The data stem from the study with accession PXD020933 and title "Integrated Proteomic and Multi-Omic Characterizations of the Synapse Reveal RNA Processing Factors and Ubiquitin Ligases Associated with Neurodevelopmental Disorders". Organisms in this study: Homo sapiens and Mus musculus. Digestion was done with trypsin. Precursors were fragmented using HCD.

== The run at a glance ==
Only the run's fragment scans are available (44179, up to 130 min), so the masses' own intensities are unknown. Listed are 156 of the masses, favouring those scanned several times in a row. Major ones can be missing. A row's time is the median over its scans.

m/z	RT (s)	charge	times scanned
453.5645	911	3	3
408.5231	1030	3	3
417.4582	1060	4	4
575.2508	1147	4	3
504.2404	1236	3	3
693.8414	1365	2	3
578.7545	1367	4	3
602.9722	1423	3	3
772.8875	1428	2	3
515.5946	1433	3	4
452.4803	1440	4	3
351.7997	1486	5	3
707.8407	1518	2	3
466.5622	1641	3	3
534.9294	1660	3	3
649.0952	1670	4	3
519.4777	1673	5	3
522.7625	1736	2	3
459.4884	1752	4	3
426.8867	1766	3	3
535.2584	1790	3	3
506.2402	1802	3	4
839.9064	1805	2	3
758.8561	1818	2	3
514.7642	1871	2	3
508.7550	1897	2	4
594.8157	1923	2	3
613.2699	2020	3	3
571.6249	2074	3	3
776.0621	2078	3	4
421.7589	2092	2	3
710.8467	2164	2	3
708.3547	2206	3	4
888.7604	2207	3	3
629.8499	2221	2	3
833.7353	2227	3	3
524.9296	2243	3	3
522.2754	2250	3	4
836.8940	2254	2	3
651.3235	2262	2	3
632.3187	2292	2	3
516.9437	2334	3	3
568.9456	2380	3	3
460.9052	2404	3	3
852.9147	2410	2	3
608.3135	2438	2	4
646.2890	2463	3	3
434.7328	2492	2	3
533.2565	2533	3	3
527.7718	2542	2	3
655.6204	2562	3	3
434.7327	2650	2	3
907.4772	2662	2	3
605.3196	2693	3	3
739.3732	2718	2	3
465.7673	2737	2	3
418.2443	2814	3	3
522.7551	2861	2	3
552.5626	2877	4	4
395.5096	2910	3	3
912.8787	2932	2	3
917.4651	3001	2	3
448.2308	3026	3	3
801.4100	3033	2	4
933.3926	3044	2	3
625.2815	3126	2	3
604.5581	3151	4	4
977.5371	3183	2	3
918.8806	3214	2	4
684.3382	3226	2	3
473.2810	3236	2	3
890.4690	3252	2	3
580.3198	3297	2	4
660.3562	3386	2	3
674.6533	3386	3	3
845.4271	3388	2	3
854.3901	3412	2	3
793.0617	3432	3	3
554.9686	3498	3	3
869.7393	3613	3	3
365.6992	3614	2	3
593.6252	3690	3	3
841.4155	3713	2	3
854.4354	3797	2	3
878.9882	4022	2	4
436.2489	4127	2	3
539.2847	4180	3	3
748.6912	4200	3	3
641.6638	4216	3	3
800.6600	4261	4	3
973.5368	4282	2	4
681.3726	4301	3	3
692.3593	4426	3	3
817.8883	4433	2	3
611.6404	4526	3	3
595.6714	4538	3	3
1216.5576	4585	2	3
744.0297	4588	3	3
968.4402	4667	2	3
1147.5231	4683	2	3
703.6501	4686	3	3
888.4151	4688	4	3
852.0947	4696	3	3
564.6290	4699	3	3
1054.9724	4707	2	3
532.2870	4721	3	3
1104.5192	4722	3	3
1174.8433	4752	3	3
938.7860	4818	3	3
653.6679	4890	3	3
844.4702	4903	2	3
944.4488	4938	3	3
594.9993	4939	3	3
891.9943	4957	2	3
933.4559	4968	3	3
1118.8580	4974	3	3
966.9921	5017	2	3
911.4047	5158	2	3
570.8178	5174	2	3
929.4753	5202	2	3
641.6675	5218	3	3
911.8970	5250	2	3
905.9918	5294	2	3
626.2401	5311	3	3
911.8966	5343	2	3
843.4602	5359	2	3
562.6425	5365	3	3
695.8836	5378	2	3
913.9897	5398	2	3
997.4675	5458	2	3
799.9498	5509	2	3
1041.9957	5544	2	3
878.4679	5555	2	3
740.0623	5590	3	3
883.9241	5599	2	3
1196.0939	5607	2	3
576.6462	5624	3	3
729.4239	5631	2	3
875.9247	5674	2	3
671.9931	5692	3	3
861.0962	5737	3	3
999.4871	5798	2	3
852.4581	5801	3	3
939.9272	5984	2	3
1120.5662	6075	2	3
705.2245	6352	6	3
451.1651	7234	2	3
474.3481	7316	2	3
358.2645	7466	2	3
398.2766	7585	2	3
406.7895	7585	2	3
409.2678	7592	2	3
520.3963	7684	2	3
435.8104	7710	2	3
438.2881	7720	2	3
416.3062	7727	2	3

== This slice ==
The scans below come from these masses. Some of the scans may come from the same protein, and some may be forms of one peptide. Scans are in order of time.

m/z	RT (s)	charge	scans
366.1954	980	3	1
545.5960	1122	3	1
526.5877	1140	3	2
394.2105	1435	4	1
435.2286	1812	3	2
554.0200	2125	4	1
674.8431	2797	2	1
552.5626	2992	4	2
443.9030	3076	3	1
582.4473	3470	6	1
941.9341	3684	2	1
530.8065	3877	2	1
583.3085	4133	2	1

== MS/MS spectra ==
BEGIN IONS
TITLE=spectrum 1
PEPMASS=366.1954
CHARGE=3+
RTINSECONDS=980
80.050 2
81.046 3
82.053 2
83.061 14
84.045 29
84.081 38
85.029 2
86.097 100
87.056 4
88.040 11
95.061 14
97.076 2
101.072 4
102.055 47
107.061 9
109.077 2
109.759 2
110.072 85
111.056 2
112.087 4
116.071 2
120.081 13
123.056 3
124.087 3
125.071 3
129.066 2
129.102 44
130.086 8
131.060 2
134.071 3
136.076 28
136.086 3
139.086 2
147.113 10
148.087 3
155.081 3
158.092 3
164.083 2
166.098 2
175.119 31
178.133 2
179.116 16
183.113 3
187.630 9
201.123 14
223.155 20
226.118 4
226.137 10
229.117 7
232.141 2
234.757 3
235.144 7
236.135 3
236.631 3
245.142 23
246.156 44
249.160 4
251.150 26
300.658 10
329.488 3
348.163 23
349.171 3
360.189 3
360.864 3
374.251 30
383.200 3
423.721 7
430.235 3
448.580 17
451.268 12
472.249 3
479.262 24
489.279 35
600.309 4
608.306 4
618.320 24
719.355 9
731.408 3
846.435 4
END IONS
Ranked matches:
1. HLDIEDKAR (99%)
Protein: Coiled-coil-helix-coiled-coil-helix domain containing 3 (Chchd3, D3Z0L4, Mus musculus)
Fragment annotation:
- 175.12: y1
- 246.16: y2
- 374.25: y3
- 187.63: y3²⁺
- 489.28: y4
- 245.14: y4²⁺
- 618.32: y5
- 731.41: y6
- 846.44: y7
- 423.72: y7²⁺
- 251.15: b2
- 479.26: b4
- 608.31: b5
- 158.09: y1-NH3
- 179.12: y3-NH3²⁺
- 472.25: y4-NH3
- 236.14: y4-H2O²⁺
- 236.63: y4-NH3²⁺
- 600.31: y5-H2O
- 300.66: y5-H2O²⁺
- 223.16: a2
- 451.27: a4
- 360.19: parent-H2O³⁺
- 201.12: int(LD-CO)
- 229.12: int(LD)
- 84.05: Imm-E-H2O
- 84.08: Imm-K-NH3
- 86.10: Imm-L/I
- 88.04: Imm-D
- 102.06: Imm-E
- 110.07: Imm-H
- 112.09: Imm-R-NH3

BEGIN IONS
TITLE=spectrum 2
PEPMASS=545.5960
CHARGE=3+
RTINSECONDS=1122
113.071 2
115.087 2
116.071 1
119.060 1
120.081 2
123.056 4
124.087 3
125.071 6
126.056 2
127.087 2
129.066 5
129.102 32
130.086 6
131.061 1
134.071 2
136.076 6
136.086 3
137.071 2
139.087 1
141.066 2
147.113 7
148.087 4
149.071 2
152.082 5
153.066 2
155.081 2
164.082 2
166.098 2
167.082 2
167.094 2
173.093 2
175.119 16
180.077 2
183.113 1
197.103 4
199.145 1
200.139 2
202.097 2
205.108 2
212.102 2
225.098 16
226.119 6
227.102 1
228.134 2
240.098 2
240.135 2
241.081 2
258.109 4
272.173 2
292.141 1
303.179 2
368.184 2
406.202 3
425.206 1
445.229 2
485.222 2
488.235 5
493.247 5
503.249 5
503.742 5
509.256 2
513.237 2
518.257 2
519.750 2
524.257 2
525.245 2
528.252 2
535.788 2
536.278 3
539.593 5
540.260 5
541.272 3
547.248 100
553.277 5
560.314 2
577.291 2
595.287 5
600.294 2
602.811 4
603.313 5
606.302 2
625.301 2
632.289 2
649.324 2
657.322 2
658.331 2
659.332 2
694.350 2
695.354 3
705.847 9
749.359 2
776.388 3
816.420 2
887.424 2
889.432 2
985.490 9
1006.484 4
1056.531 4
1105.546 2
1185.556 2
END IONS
Ranked matches:
1. HSPQEAPH[+57.0215]VQYER (75%)
Protein: Ciliary neurotrophic factor receptor subunit alpha (CNTFR, P26992), if the peptide is right
Fragment annotation:
- 175.12: y1
- 595.29: y4
- 694.35: y5
- 985.49: y7
- 493.25: y7²⁺
- 1056.53: y8
- 1185.56: y9
- 657.32: y10²⁺
- 705.85: y11²⁺
- 749.36: y12²⁺
- 225.10: b2
- 632.29: b6-H2O
- 197.10: a2
- 539.59: parent-H2O³⁺
- 136.08: Imm-Y

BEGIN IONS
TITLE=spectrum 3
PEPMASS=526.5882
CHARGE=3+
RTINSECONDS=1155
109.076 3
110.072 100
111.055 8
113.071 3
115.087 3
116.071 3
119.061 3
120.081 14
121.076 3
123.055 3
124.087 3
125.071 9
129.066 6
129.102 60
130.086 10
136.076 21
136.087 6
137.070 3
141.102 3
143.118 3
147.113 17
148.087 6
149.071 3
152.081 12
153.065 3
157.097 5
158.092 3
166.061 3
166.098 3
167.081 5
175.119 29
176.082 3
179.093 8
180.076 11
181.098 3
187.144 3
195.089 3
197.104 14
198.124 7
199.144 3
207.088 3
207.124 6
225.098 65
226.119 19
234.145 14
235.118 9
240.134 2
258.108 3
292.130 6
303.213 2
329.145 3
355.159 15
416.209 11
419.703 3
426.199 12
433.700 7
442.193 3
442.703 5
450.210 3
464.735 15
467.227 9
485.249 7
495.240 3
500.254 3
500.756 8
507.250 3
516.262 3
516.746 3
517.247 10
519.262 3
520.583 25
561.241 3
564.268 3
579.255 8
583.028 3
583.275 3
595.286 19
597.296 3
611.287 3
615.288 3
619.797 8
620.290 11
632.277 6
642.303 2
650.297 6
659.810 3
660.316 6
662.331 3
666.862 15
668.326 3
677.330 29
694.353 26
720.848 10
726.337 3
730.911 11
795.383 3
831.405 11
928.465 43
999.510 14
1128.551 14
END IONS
Ranked matches:
1. HSPQEAPHVQYER (99%)
Protein: Ciliary neurotrophic factor receptor subunit alpha (CNTFR, P26992)
Fragment annotation:
- 175.12: y1
- 467.23: y3
- 595.29: y4
- 694.35: y5
- 831.41: y6
- 416.21: y6²⁺
- 928.47: y7
- 464.74: y7²⁺
- 999.51: y8
- 500.25: y8²⁺
- 1128.55: y9
- 677.33: y11²⁺
- 720.85: y12²⁺
- 225.10: b2
- 450.21: b4
- 579.26: b5
- 650.30: b6
- 442.70: b8²⁺
- 158.09: y1-NH3
- 619.80: y10-H2O²⁺
- 620.29: y10-NH3²⁺
- 668.33: y11-H2O²⁺
- 207.09: b2-H2O
- 561.24: b5-H2O
- 632.28: b6-H2O
- 433.70: b8-H2O²⁺
- 197.10: a2
- 520.58: parent-H2O³⁺
- 198.12: int(PQ-CO)
- 207.12: int(PH-CO)
- 226.12: int(PQ)
- 235.12: int(PH)
- 258.11: int(QE)
- 292.13: int(QY)
- 329.15: int(QEA)
- 355.16: int(PQE)
- 426.20: int(PQEA)
- 442.19: int(SPQE)
- 110.07: Imm-H
- 136.08: Imm-Y

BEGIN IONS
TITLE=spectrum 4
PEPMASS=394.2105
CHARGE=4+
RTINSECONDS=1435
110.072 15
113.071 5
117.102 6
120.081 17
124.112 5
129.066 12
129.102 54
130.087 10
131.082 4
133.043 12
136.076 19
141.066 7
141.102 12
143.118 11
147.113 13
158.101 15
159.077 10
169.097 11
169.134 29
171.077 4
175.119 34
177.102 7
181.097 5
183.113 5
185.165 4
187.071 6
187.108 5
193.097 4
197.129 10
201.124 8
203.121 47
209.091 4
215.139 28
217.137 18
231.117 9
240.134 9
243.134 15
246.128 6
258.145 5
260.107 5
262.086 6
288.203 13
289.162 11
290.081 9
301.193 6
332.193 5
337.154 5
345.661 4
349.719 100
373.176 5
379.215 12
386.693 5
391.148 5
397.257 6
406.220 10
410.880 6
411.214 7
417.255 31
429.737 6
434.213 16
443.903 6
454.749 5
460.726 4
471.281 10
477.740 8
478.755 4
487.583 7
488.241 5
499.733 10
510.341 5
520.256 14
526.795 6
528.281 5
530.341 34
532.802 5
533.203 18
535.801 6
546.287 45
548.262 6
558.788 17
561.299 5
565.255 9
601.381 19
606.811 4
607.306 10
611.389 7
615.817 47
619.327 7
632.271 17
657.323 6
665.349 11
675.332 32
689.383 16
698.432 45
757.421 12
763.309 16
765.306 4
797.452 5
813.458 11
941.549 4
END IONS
Ranked matches:
1. IMVC[+57.0215]EKDPALKNR (99%)
Protein: Ciliary neurotrophic factor receptor subunit alpha (CNTFR, P26992)
Fragment annotation:
- 175.12: y1
- 289.16: y2
- 417.26: y3
- 530.34: y4
- 601.38: y5
- 301.19: y5²⁺
- 698.43: y6
- 349.72: y6²⁺
- 813.46: y7
- 941.55: y8
- 471.28: y8²⁺
- 535.80: y9²⁺
- 615.82: y10²⁺
- 410.88: y10³⁺
- 665.35: y11²⁺
- 443.90: y11³⁺
- 487.58: y12³⁺
- 526.80: y9-H2O²⁺
- 606.81: y10-H2O²⁺
- 607.31: y10-NH3²⁺
- 217.14: a2
- 391.15: int(MVC[+57.0215])
- 533.20: int(C[+57.0215]EKD)
- 133.04: Imm-C(cam)
- 411.21: y10³⁺ isotope

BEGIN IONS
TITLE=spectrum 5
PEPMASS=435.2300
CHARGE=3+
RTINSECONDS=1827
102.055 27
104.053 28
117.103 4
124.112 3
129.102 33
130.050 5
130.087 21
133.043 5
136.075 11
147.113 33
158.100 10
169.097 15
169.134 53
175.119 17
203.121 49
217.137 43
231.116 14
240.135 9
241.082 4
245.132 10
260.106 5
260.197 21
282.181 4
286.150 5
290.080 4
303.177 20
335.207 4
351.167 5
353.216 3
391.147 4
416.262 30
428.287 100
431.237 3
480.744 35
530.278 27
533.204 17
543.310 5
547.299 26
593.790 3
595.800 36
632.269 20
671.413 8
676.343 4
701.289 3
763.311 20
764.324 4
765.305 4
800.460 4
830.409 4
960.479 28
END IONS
Relative to scan 4, the neutral mass is about 270.14 Da lighter. Moved by the same mass: that scan's y3 to 147.11 (y1 here), y4 to 260.20 (y2 here), y6 to 428.29 (y4 here), y7 to 543.31 (y5 here), y8 to 671.41 (y6 here).
Ranked matches:
1. IMVC[+57.0215]EKDPALK (99%)
Protein: Ciliary neurotrophic factor receptor subunit alpha (CNTFR, P26992)
Fragment annotation:
- 147.11: y1
- 260.20: y2
- 428.29: y4
- 543.31: y5
- 671.41: y6
- 960.48: y8
- 480.74: y8²⁺
- 530.28: y9²⁺
- 595.80: y10²⁺
- 245.13: b2
- 129.10: y1-H2O
- 130.09: y1-NH3
- 217.14: a2
- 169.10: int(PA)
- 203.12: int(MV-CO)
- 231.12: int(MV)
- 260.11: int(VC[+57.0215])
- 282.18: int(PAL)
- 290.08: int(C[+57.0215]E)
- 391.15: int(MVC[+57.0215])
- 533.20: int(C[+57.0215]EKD)
- 102.06: Imm-E
- 104.05: Imm-M
- 133.04: Imm-C(cam)

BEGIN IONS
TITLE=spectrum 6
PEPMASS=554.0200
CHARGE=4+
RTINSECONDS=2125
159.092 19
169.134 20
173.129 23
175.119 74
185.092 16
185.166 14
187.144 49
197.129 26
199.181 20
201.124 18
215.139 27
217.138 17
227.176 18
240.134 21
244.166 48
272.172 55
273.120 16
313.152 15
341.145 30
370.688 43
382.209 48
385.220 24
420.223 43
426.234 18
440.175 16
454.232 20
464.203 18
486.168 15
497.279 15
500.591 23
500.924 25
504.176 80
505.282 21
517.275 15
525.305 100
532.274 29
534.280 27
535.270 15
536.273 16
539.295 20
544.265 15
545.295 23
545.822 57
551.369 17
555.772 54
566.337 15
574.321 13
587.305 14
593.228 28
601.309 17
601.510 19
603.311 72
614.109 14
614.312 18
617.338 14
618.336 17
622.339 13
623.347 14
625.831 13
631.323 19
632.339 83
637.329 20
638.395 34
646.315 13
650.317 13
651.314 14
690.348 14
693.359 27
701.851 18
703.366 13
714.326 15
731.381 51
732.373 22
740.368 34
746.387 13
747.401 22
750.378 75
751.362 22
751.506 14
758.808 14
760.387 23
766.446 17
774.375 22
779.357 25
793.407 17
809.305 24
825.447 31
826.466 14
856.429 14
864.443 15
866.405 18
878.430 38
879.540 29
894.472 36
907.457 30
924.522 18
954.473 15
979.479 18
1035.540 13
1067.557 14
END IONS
Ranked matches:
1. M[+15.9949]PDSGPLPETHKFGEGVSSPK (99%)
Protein: Neurosecretory protein VGF (VGF, O15240)
Fragment annotation:
- 244.17: y2
- 574.32: y6
- 703.37: y7
- 760.39: y8
- 907.46: y9
- 454.23: y9²⁺
- 1035.54: y10
- 637.33: y12²⁺
- 701.85: y13²⁺
- 750.38: y14²⁺
- 500.59: y14³⁺
- 504.18: b5
- 714.33: b7
- 440.18: b5-CH4SO
- 486.17: b5-H2O
- 650.32: b7-CH4SO
- 500.92: y14³⁺ isotope

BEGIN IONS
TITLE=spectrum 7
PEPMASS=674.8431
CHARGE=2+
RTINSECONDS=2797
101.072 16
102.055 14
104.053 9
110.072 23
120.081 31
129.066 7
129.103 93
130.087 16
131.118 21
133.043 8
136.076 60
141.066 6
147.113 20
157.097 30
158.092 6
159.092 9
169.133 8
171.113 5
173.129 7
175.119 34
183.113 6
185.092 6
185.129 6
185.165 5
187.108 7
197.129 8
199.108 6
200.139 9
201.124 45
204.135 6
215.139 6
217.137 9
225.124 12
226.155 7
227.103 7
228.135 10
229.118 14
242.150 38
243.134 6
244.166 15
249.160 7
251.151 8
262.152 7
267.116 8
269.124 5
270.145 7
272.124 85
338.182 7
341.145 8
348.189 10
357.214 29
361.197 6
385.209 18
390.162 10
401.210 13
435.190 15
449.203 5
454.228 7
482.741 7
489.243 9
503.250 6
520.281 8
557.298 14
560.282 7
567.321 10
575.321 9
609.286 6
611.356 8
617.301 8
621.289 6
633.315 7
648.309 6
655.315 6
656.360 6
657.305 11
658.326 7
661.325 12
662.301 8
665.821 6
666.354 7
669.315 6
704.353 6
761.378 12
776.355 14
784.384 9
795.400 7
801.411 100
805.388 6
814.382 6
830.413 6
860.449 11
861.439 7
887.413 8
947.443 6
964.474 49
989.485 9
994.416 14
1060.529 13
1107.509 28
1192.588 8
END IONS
Ranked matches:
1. GVDIYPENLNSK (99%)
Protein: Synaptotagmin-4 (SYT4, Q9H2B2)
Fragment annotation:
- 147.11: y1
- 348.19: y3
- 575.32: y5
- 704.35: y6
- 801.41: y7
- 401.21: y7²⁺
- 964.47: y8
- 482.74: y8²⁺
- 1192.59: y10
- 157.10: b2
- 272.12: b3
- 385.21: b4
- 130.09: y1-NH3
- 784.38: y7-NH3
- 947.44: y8-NH3
- 1060.53: y9-NH3
- 129.10: a2
- 357.21: a4
- 199.11: int(PE-CO)
- 200.14: int(NL-CO)
- 201.12: int(DI-CO)
- 227.10: int(PE)
- 228.14: int(NL)
- 229.12: int(DI)
- 341.15: int(PEN)
- 454.23: int(PENL)
- 503.25: int(IYPE)
- 102.06: Imm-E
- 136.08: Imm-Y

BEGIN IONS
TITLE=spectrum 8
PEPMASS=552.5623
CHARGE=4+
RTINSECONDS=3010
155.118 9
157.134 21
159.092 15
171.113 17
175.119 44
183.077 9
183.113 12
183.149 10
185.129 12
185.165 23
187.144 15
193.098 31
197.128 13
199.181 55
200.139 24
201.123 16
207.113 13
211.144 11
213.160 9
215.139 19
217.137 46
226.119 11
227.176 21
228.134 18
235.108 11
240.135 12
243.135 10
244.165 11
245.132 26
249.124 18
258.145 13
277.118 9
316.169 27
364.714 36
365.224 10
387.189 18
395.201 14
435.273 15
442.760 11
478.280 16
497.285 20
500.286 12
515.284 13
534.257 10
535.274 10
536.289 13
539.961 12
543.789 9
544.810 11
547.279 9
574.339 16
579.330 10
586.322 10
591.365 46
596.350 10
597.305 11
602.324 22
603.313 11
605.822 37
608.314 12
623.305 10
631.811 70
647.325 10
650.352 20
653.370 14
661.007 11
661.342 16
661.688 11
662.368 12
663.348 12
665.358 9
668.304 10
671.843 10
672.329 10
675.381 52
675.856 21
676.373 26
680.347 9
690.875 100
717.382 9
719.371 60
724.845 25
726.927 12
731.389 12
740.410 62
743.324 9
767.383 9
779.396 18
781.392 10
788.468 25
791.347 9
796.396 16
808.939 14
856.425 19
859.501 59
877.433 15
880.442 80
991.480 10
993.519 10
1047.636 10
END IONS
Ranked matches:
1. HQVLLHVGLPPREPVLSC[+57.0215]R (99%)
Protein: Ciliary neurotrophic factor receptor subunit alpha (CNTFR, P26992)
Fragment annotation:
- 175.12: y1
- 731.39: y6
- 605.82: y10²⁺
- 662.37: y11²⁺
- 690.88: y12²⁺
- 740.41: y13²⁺
- 808.94: y14²⁺
- 478.28: b4
- 591.37: b5
- 364.71: b6²⁺
- 442.76: b8²⁺
- 596.35: b11²⁺
- 597.31: y10-NH3²⁺
- 574.34: b5-NH3
- 579.33: int(PREPV)

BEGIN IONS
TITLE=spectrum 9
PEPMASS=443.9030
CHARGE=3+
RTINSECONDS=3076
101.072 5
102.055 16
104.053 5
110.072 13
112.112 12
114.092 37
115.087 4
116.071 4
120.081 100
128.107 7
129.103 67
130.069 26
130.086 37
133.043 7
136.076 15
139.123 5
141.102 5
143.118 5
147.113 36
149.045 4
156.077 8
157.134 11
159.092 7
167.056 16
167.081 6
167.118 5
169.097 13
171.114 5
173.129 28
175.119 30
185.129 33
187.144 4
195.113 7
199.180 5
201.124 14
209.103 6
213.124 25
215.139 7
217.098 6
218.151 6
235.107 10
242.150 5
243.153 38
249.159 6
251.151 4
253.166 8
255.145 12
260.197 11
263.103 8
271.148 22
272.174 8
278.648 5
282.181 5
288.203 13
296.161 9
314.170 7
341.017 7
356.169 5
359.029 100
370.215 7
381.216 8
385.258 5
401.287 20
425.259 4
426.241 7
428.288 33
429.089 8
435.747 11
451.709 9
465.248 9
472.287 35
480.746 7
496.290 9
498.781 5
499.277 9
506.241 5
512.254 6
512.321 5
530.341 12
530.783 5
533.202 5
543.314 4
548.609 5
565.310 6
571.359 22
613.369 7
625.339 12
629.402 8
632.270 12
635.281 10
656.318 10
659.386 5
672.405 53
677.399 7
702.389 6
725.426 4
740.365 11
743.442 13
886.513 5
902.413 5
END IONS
Compared with scan 5, the neutral mass is about 26.02 Da heavier. Recurring here: scan 5's y1, y2, y4, y5 and y8²⁺. Moved by the same mass: that scan's b2 to 271.15.
Ranked matches:
1. [+26.0157]-IMVC[+57.0215]EKDPALK (85%)
Protein: Ciliary neurotrophic factor receptor subunit alpha (CNTFR, P26992)
Fragment annotation:
- 147.11: y1
- 260.20: y2
- 428.29: y4
- 543.31: y5
- 480.75: y8²⁺
- 271.15: b2
- 370.22: b3
- 902.41: b7
- 451.71: b7²⁺
- 129.10: y1-H2O
- 130.09: y1-NH3
- 112.11: a1
- 243.15: a2
- 102.06: Imm-E
- 104.05: Imm-M
- 133.04: Imm-C(cam)

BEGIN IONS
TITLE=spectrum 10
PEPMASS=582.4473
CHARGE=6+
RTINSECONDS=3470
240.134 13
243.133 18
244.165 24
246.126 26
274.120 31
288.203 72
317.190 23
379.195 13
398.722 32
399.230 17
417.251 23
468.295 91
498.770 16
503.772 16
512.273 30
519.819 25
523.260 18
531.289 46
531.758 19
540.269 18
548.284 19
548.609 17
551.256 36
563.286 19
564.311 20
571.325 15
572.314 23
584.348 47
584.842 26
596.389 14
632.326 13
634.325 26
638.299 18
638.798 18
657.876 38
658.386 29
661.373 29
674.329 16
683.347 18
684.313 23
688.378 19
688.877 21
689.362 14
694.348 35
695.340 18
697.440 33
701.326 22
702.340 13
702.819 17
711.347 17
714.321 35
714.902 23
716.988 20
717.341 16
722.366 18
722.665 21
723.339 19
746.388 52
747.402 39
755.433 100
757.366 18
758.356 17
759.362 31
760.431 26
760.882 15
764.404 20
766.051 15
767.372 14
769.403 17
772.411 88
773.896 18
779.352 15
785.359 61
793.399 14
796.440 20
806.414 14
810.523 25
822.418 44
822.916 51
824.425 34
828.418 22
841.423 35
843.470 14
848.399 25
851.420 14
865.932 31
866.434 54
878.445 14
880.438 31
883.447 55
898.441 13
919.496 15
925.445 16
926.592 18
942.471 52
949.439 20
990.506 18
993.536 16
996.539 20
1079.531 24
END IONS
Ranked matches: unassigned

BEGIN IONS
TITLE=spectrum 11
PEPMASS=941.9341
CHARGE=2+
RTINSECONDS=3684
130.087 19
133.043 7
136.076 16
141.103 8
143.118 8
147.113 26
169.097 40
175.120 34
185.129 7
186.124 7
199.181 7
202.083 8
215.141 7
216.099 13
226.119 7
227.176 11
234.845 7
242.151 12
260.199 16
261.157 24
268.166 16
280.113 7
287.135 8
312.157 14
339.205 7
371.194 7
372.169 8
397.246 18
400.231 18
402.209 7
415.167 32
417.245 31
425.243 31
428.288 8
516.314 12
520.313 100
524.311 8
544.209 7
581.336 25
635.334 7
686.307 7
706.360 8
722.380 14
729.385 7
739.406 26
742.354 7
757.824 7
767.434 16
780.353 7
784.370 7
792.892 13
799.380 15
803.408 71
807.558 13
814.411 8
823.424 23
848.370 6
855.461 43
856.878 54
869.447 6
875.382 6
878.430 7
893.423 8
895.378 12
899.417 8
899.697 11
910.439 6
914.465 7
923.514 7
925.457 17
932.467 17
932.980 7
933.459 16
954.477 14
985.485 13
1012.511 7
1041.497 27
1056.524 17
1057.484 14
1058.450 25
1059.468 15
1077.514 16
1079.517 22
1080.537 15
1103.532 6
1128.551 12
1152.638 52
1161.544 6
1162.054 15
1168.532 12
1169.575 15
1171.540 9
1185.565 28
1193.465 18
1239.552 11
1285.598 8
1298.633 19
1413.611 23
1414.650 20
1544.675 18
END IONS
Ranked matches:
1. GLPAMDEQSMTSDPYIK (99%)
Protein: Synaptotagmin-4 (SYT4, Q9H2B2)
Fragment annotation:
- 147.11: y1
- 260.20: y2
- 520.31: y4
- 635.33: y5
- 722.38: y6
- 823.42: y7
- 954.48: y8
- 1041.50: y9
- 1413.61: y12
- 1544.68: y13
- 856.88: y15²⁺
- 268.17: b3
- 339.21: b4
- 130.09: y1-NH3
- 848.37: y15-NH3²⁺
- 143.12: a2
- 415.17: int(PAMD)
- 544.21: int(PAMDE)
- 136.08: Imm-Y

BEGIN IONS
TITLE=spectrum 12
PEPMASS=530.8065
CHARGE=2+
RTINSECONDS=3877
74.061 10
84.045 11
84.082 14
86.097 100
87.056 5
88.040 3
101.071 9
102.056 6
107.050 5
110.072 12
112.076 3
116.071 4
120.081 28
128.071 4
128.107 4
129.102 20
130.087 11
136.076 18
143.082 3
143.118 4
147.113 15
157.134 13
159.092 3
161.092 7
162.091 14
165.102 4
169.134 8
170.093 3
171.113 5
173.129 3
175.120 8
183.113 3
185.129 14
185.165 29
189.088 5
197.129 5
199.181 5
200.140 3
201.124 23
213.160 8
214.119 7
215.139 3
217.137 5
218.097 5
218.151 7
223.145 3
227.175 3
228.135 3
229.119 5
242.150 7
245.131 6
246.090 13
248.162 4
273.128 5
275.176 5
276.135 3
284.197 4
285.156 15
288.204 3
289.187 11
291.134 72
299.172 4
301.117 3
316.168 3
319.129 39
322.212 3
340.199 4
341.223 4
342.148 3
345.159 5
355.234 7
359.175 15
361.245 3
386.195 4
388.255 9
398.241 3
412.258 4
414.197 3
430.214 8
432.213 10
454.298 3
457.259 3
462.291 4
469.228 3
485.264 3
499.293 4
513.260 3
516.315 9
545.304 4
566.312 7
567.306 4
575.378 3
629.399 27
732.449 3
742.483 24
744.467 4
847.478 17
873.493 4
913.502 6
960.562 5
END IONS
Ranked matches:
1. [+26.0157]-EYIIQVAAK (85%)
Protein: Ciliary neurotrophic factor receptor subunit alpha (CNTFR, P26992)
Fragment annotation:
- 147.11: y1
- 218.15: y2
- 289.19: y3
- 388.26: y4
- 516.32: y5
- 629.40: y6
- 742.48: y7
- 319.13: b2
- 432.21: b3
- 129.10: y1-H2O
- 130.09: y1-NH3
- 200.14: y2-H2O
- 201.12: y2-NH3
- 499.29: y5-NH3
- 301.12: b2-H2O
- 128.07: a1
- 291.13: a2
- 143.08: int(AA)
- 143.12: int(VA-CO)
- 171.11: int(VA)
- 199.18: int(II-CO)
- 227.18: int(II)
- 228.14: int(QV)
- 242.15: int(IQ)
- 299.17: int(QVA)
- 355.23: int(IIQ)
- 412.26: int(IQVA)
- 84.05: Imm-E-H2O
- 84.08: Imm-K-NH3
- 86.10: Imm-L/I
- 101.07: Imm-Q
- 102.06: Imm-E
- 136.08: Imm-Y

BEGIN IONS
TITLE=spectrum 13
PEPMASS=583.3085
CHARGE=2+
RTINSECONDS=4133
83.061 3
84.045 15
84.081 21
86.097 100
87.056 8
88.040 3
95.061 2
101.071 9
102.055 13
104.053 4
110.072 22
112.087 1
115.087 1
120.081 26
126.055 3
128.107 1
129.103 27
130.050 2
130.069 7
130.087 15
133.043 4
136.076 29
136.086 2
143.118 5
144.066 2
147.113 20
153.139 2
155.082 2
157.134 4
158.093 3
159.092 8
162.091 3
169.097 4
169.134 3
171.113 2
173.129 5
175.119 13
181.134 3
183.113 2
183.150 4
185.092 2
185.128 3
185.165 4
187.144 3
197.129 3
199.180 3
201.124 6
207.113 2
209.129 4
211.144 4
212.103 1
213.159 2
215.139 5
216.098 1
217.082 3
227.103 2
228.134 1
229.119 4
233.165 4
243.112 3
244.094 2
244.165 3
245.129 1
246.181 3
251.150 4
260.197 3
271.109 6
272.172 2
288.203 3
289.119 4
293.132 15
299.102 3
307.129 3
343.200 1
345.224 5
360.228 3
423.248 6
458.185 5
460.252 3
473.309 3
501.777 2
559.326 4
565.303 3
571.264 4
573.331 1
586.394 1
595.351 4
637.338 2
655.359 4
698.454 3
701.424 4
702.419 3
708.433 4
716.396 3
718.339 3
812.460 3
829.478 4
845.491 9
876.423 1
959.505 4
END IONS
Ranked matches:
1. [+26.0157]-YMHLFSTIK (80%)
Protein: Ciliary neurotrophic factor receptor subunit alpha (CNTFR, P26992), if the peptide is right
Fragment annotation:
- 147.11: y1
- 260.20: y2
- 595.35: y5
- 708.43: y6
- 845.49: y7
- 423.25: y7²⁺
- 458.19: b3
- 571.26: b4
- 718.34: b5
- 129.10: y1-H2O
- 130.09: y1-NH3
- 959.51: y8-NH3
- 162.09: a1
- 293.13: a2
- 187.14: int(TI-CO)
- 197.13: int(TI-H2O)
- 215.14: int(TI)
- 251.15: int(HL)
- 84.08: Imm-K-NH3
- 86.10: Imm-L/I
- 104.05: Imm-M
- 110.07: Imm-H
- 120.08: Imm-F
- 136.08: Imm-Y

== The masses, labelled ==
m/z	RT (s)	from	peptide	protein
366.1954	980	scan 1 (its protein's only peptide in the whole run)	HLDIEDKAR	Chchd3 (rests on one peptide)
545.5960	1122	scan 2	HSPQEAPH[+57.0215]VQYER (uncertain)	CNTFR, if the peptide is right
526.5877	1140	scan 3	HSPQEAPHVQYER	CNTFR
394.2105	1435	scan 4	IMVC[+57.0215]EKDPALKNR	CNTFR
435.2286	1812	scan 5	IMVC[+57.0215]EKDPALK	CNTFR
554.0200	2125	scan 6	M[+15.9949]PDSGPLPETHKFGEGVSSPK	VGF
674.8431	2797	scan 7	GVDIYPENLNSK	SYT4
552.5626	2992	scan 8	HQVLLHVGLPPREPVLSC[+57.0215]R	CNTFR
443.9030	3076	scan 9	[+26.0157]-IMVC[+57.0215]EKDPALK	CNTFR
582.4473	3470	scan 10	unlabelled	-
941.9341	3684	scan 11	GLPAMDEQSMTSDPYIK	SYT4
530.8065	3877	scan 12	[+26.0157]-EYIIQVAAK	CNTFR
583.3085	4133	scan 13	[+26.0157]-YMHLFSTIK (uncertain)	CNTFR, if the peptide is right

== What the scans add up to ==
- Scans 3, 4, 5, 8, 9 and 12: 5 peptides of Ciliary neurotrophic factor receptor subunit alpha (CNTFR, P26992). These scans cover residues 25-37, 99-117, 151-163 and 275-283 of its 372 residues. Scans 2 and 13 may belong here too.
- Scans 7 and 11: 2 peptides of Synaptotagmin-4 (SYT4, Q9H2B2). These scans cover residues 59-70 and 179-195 of its 425 residues.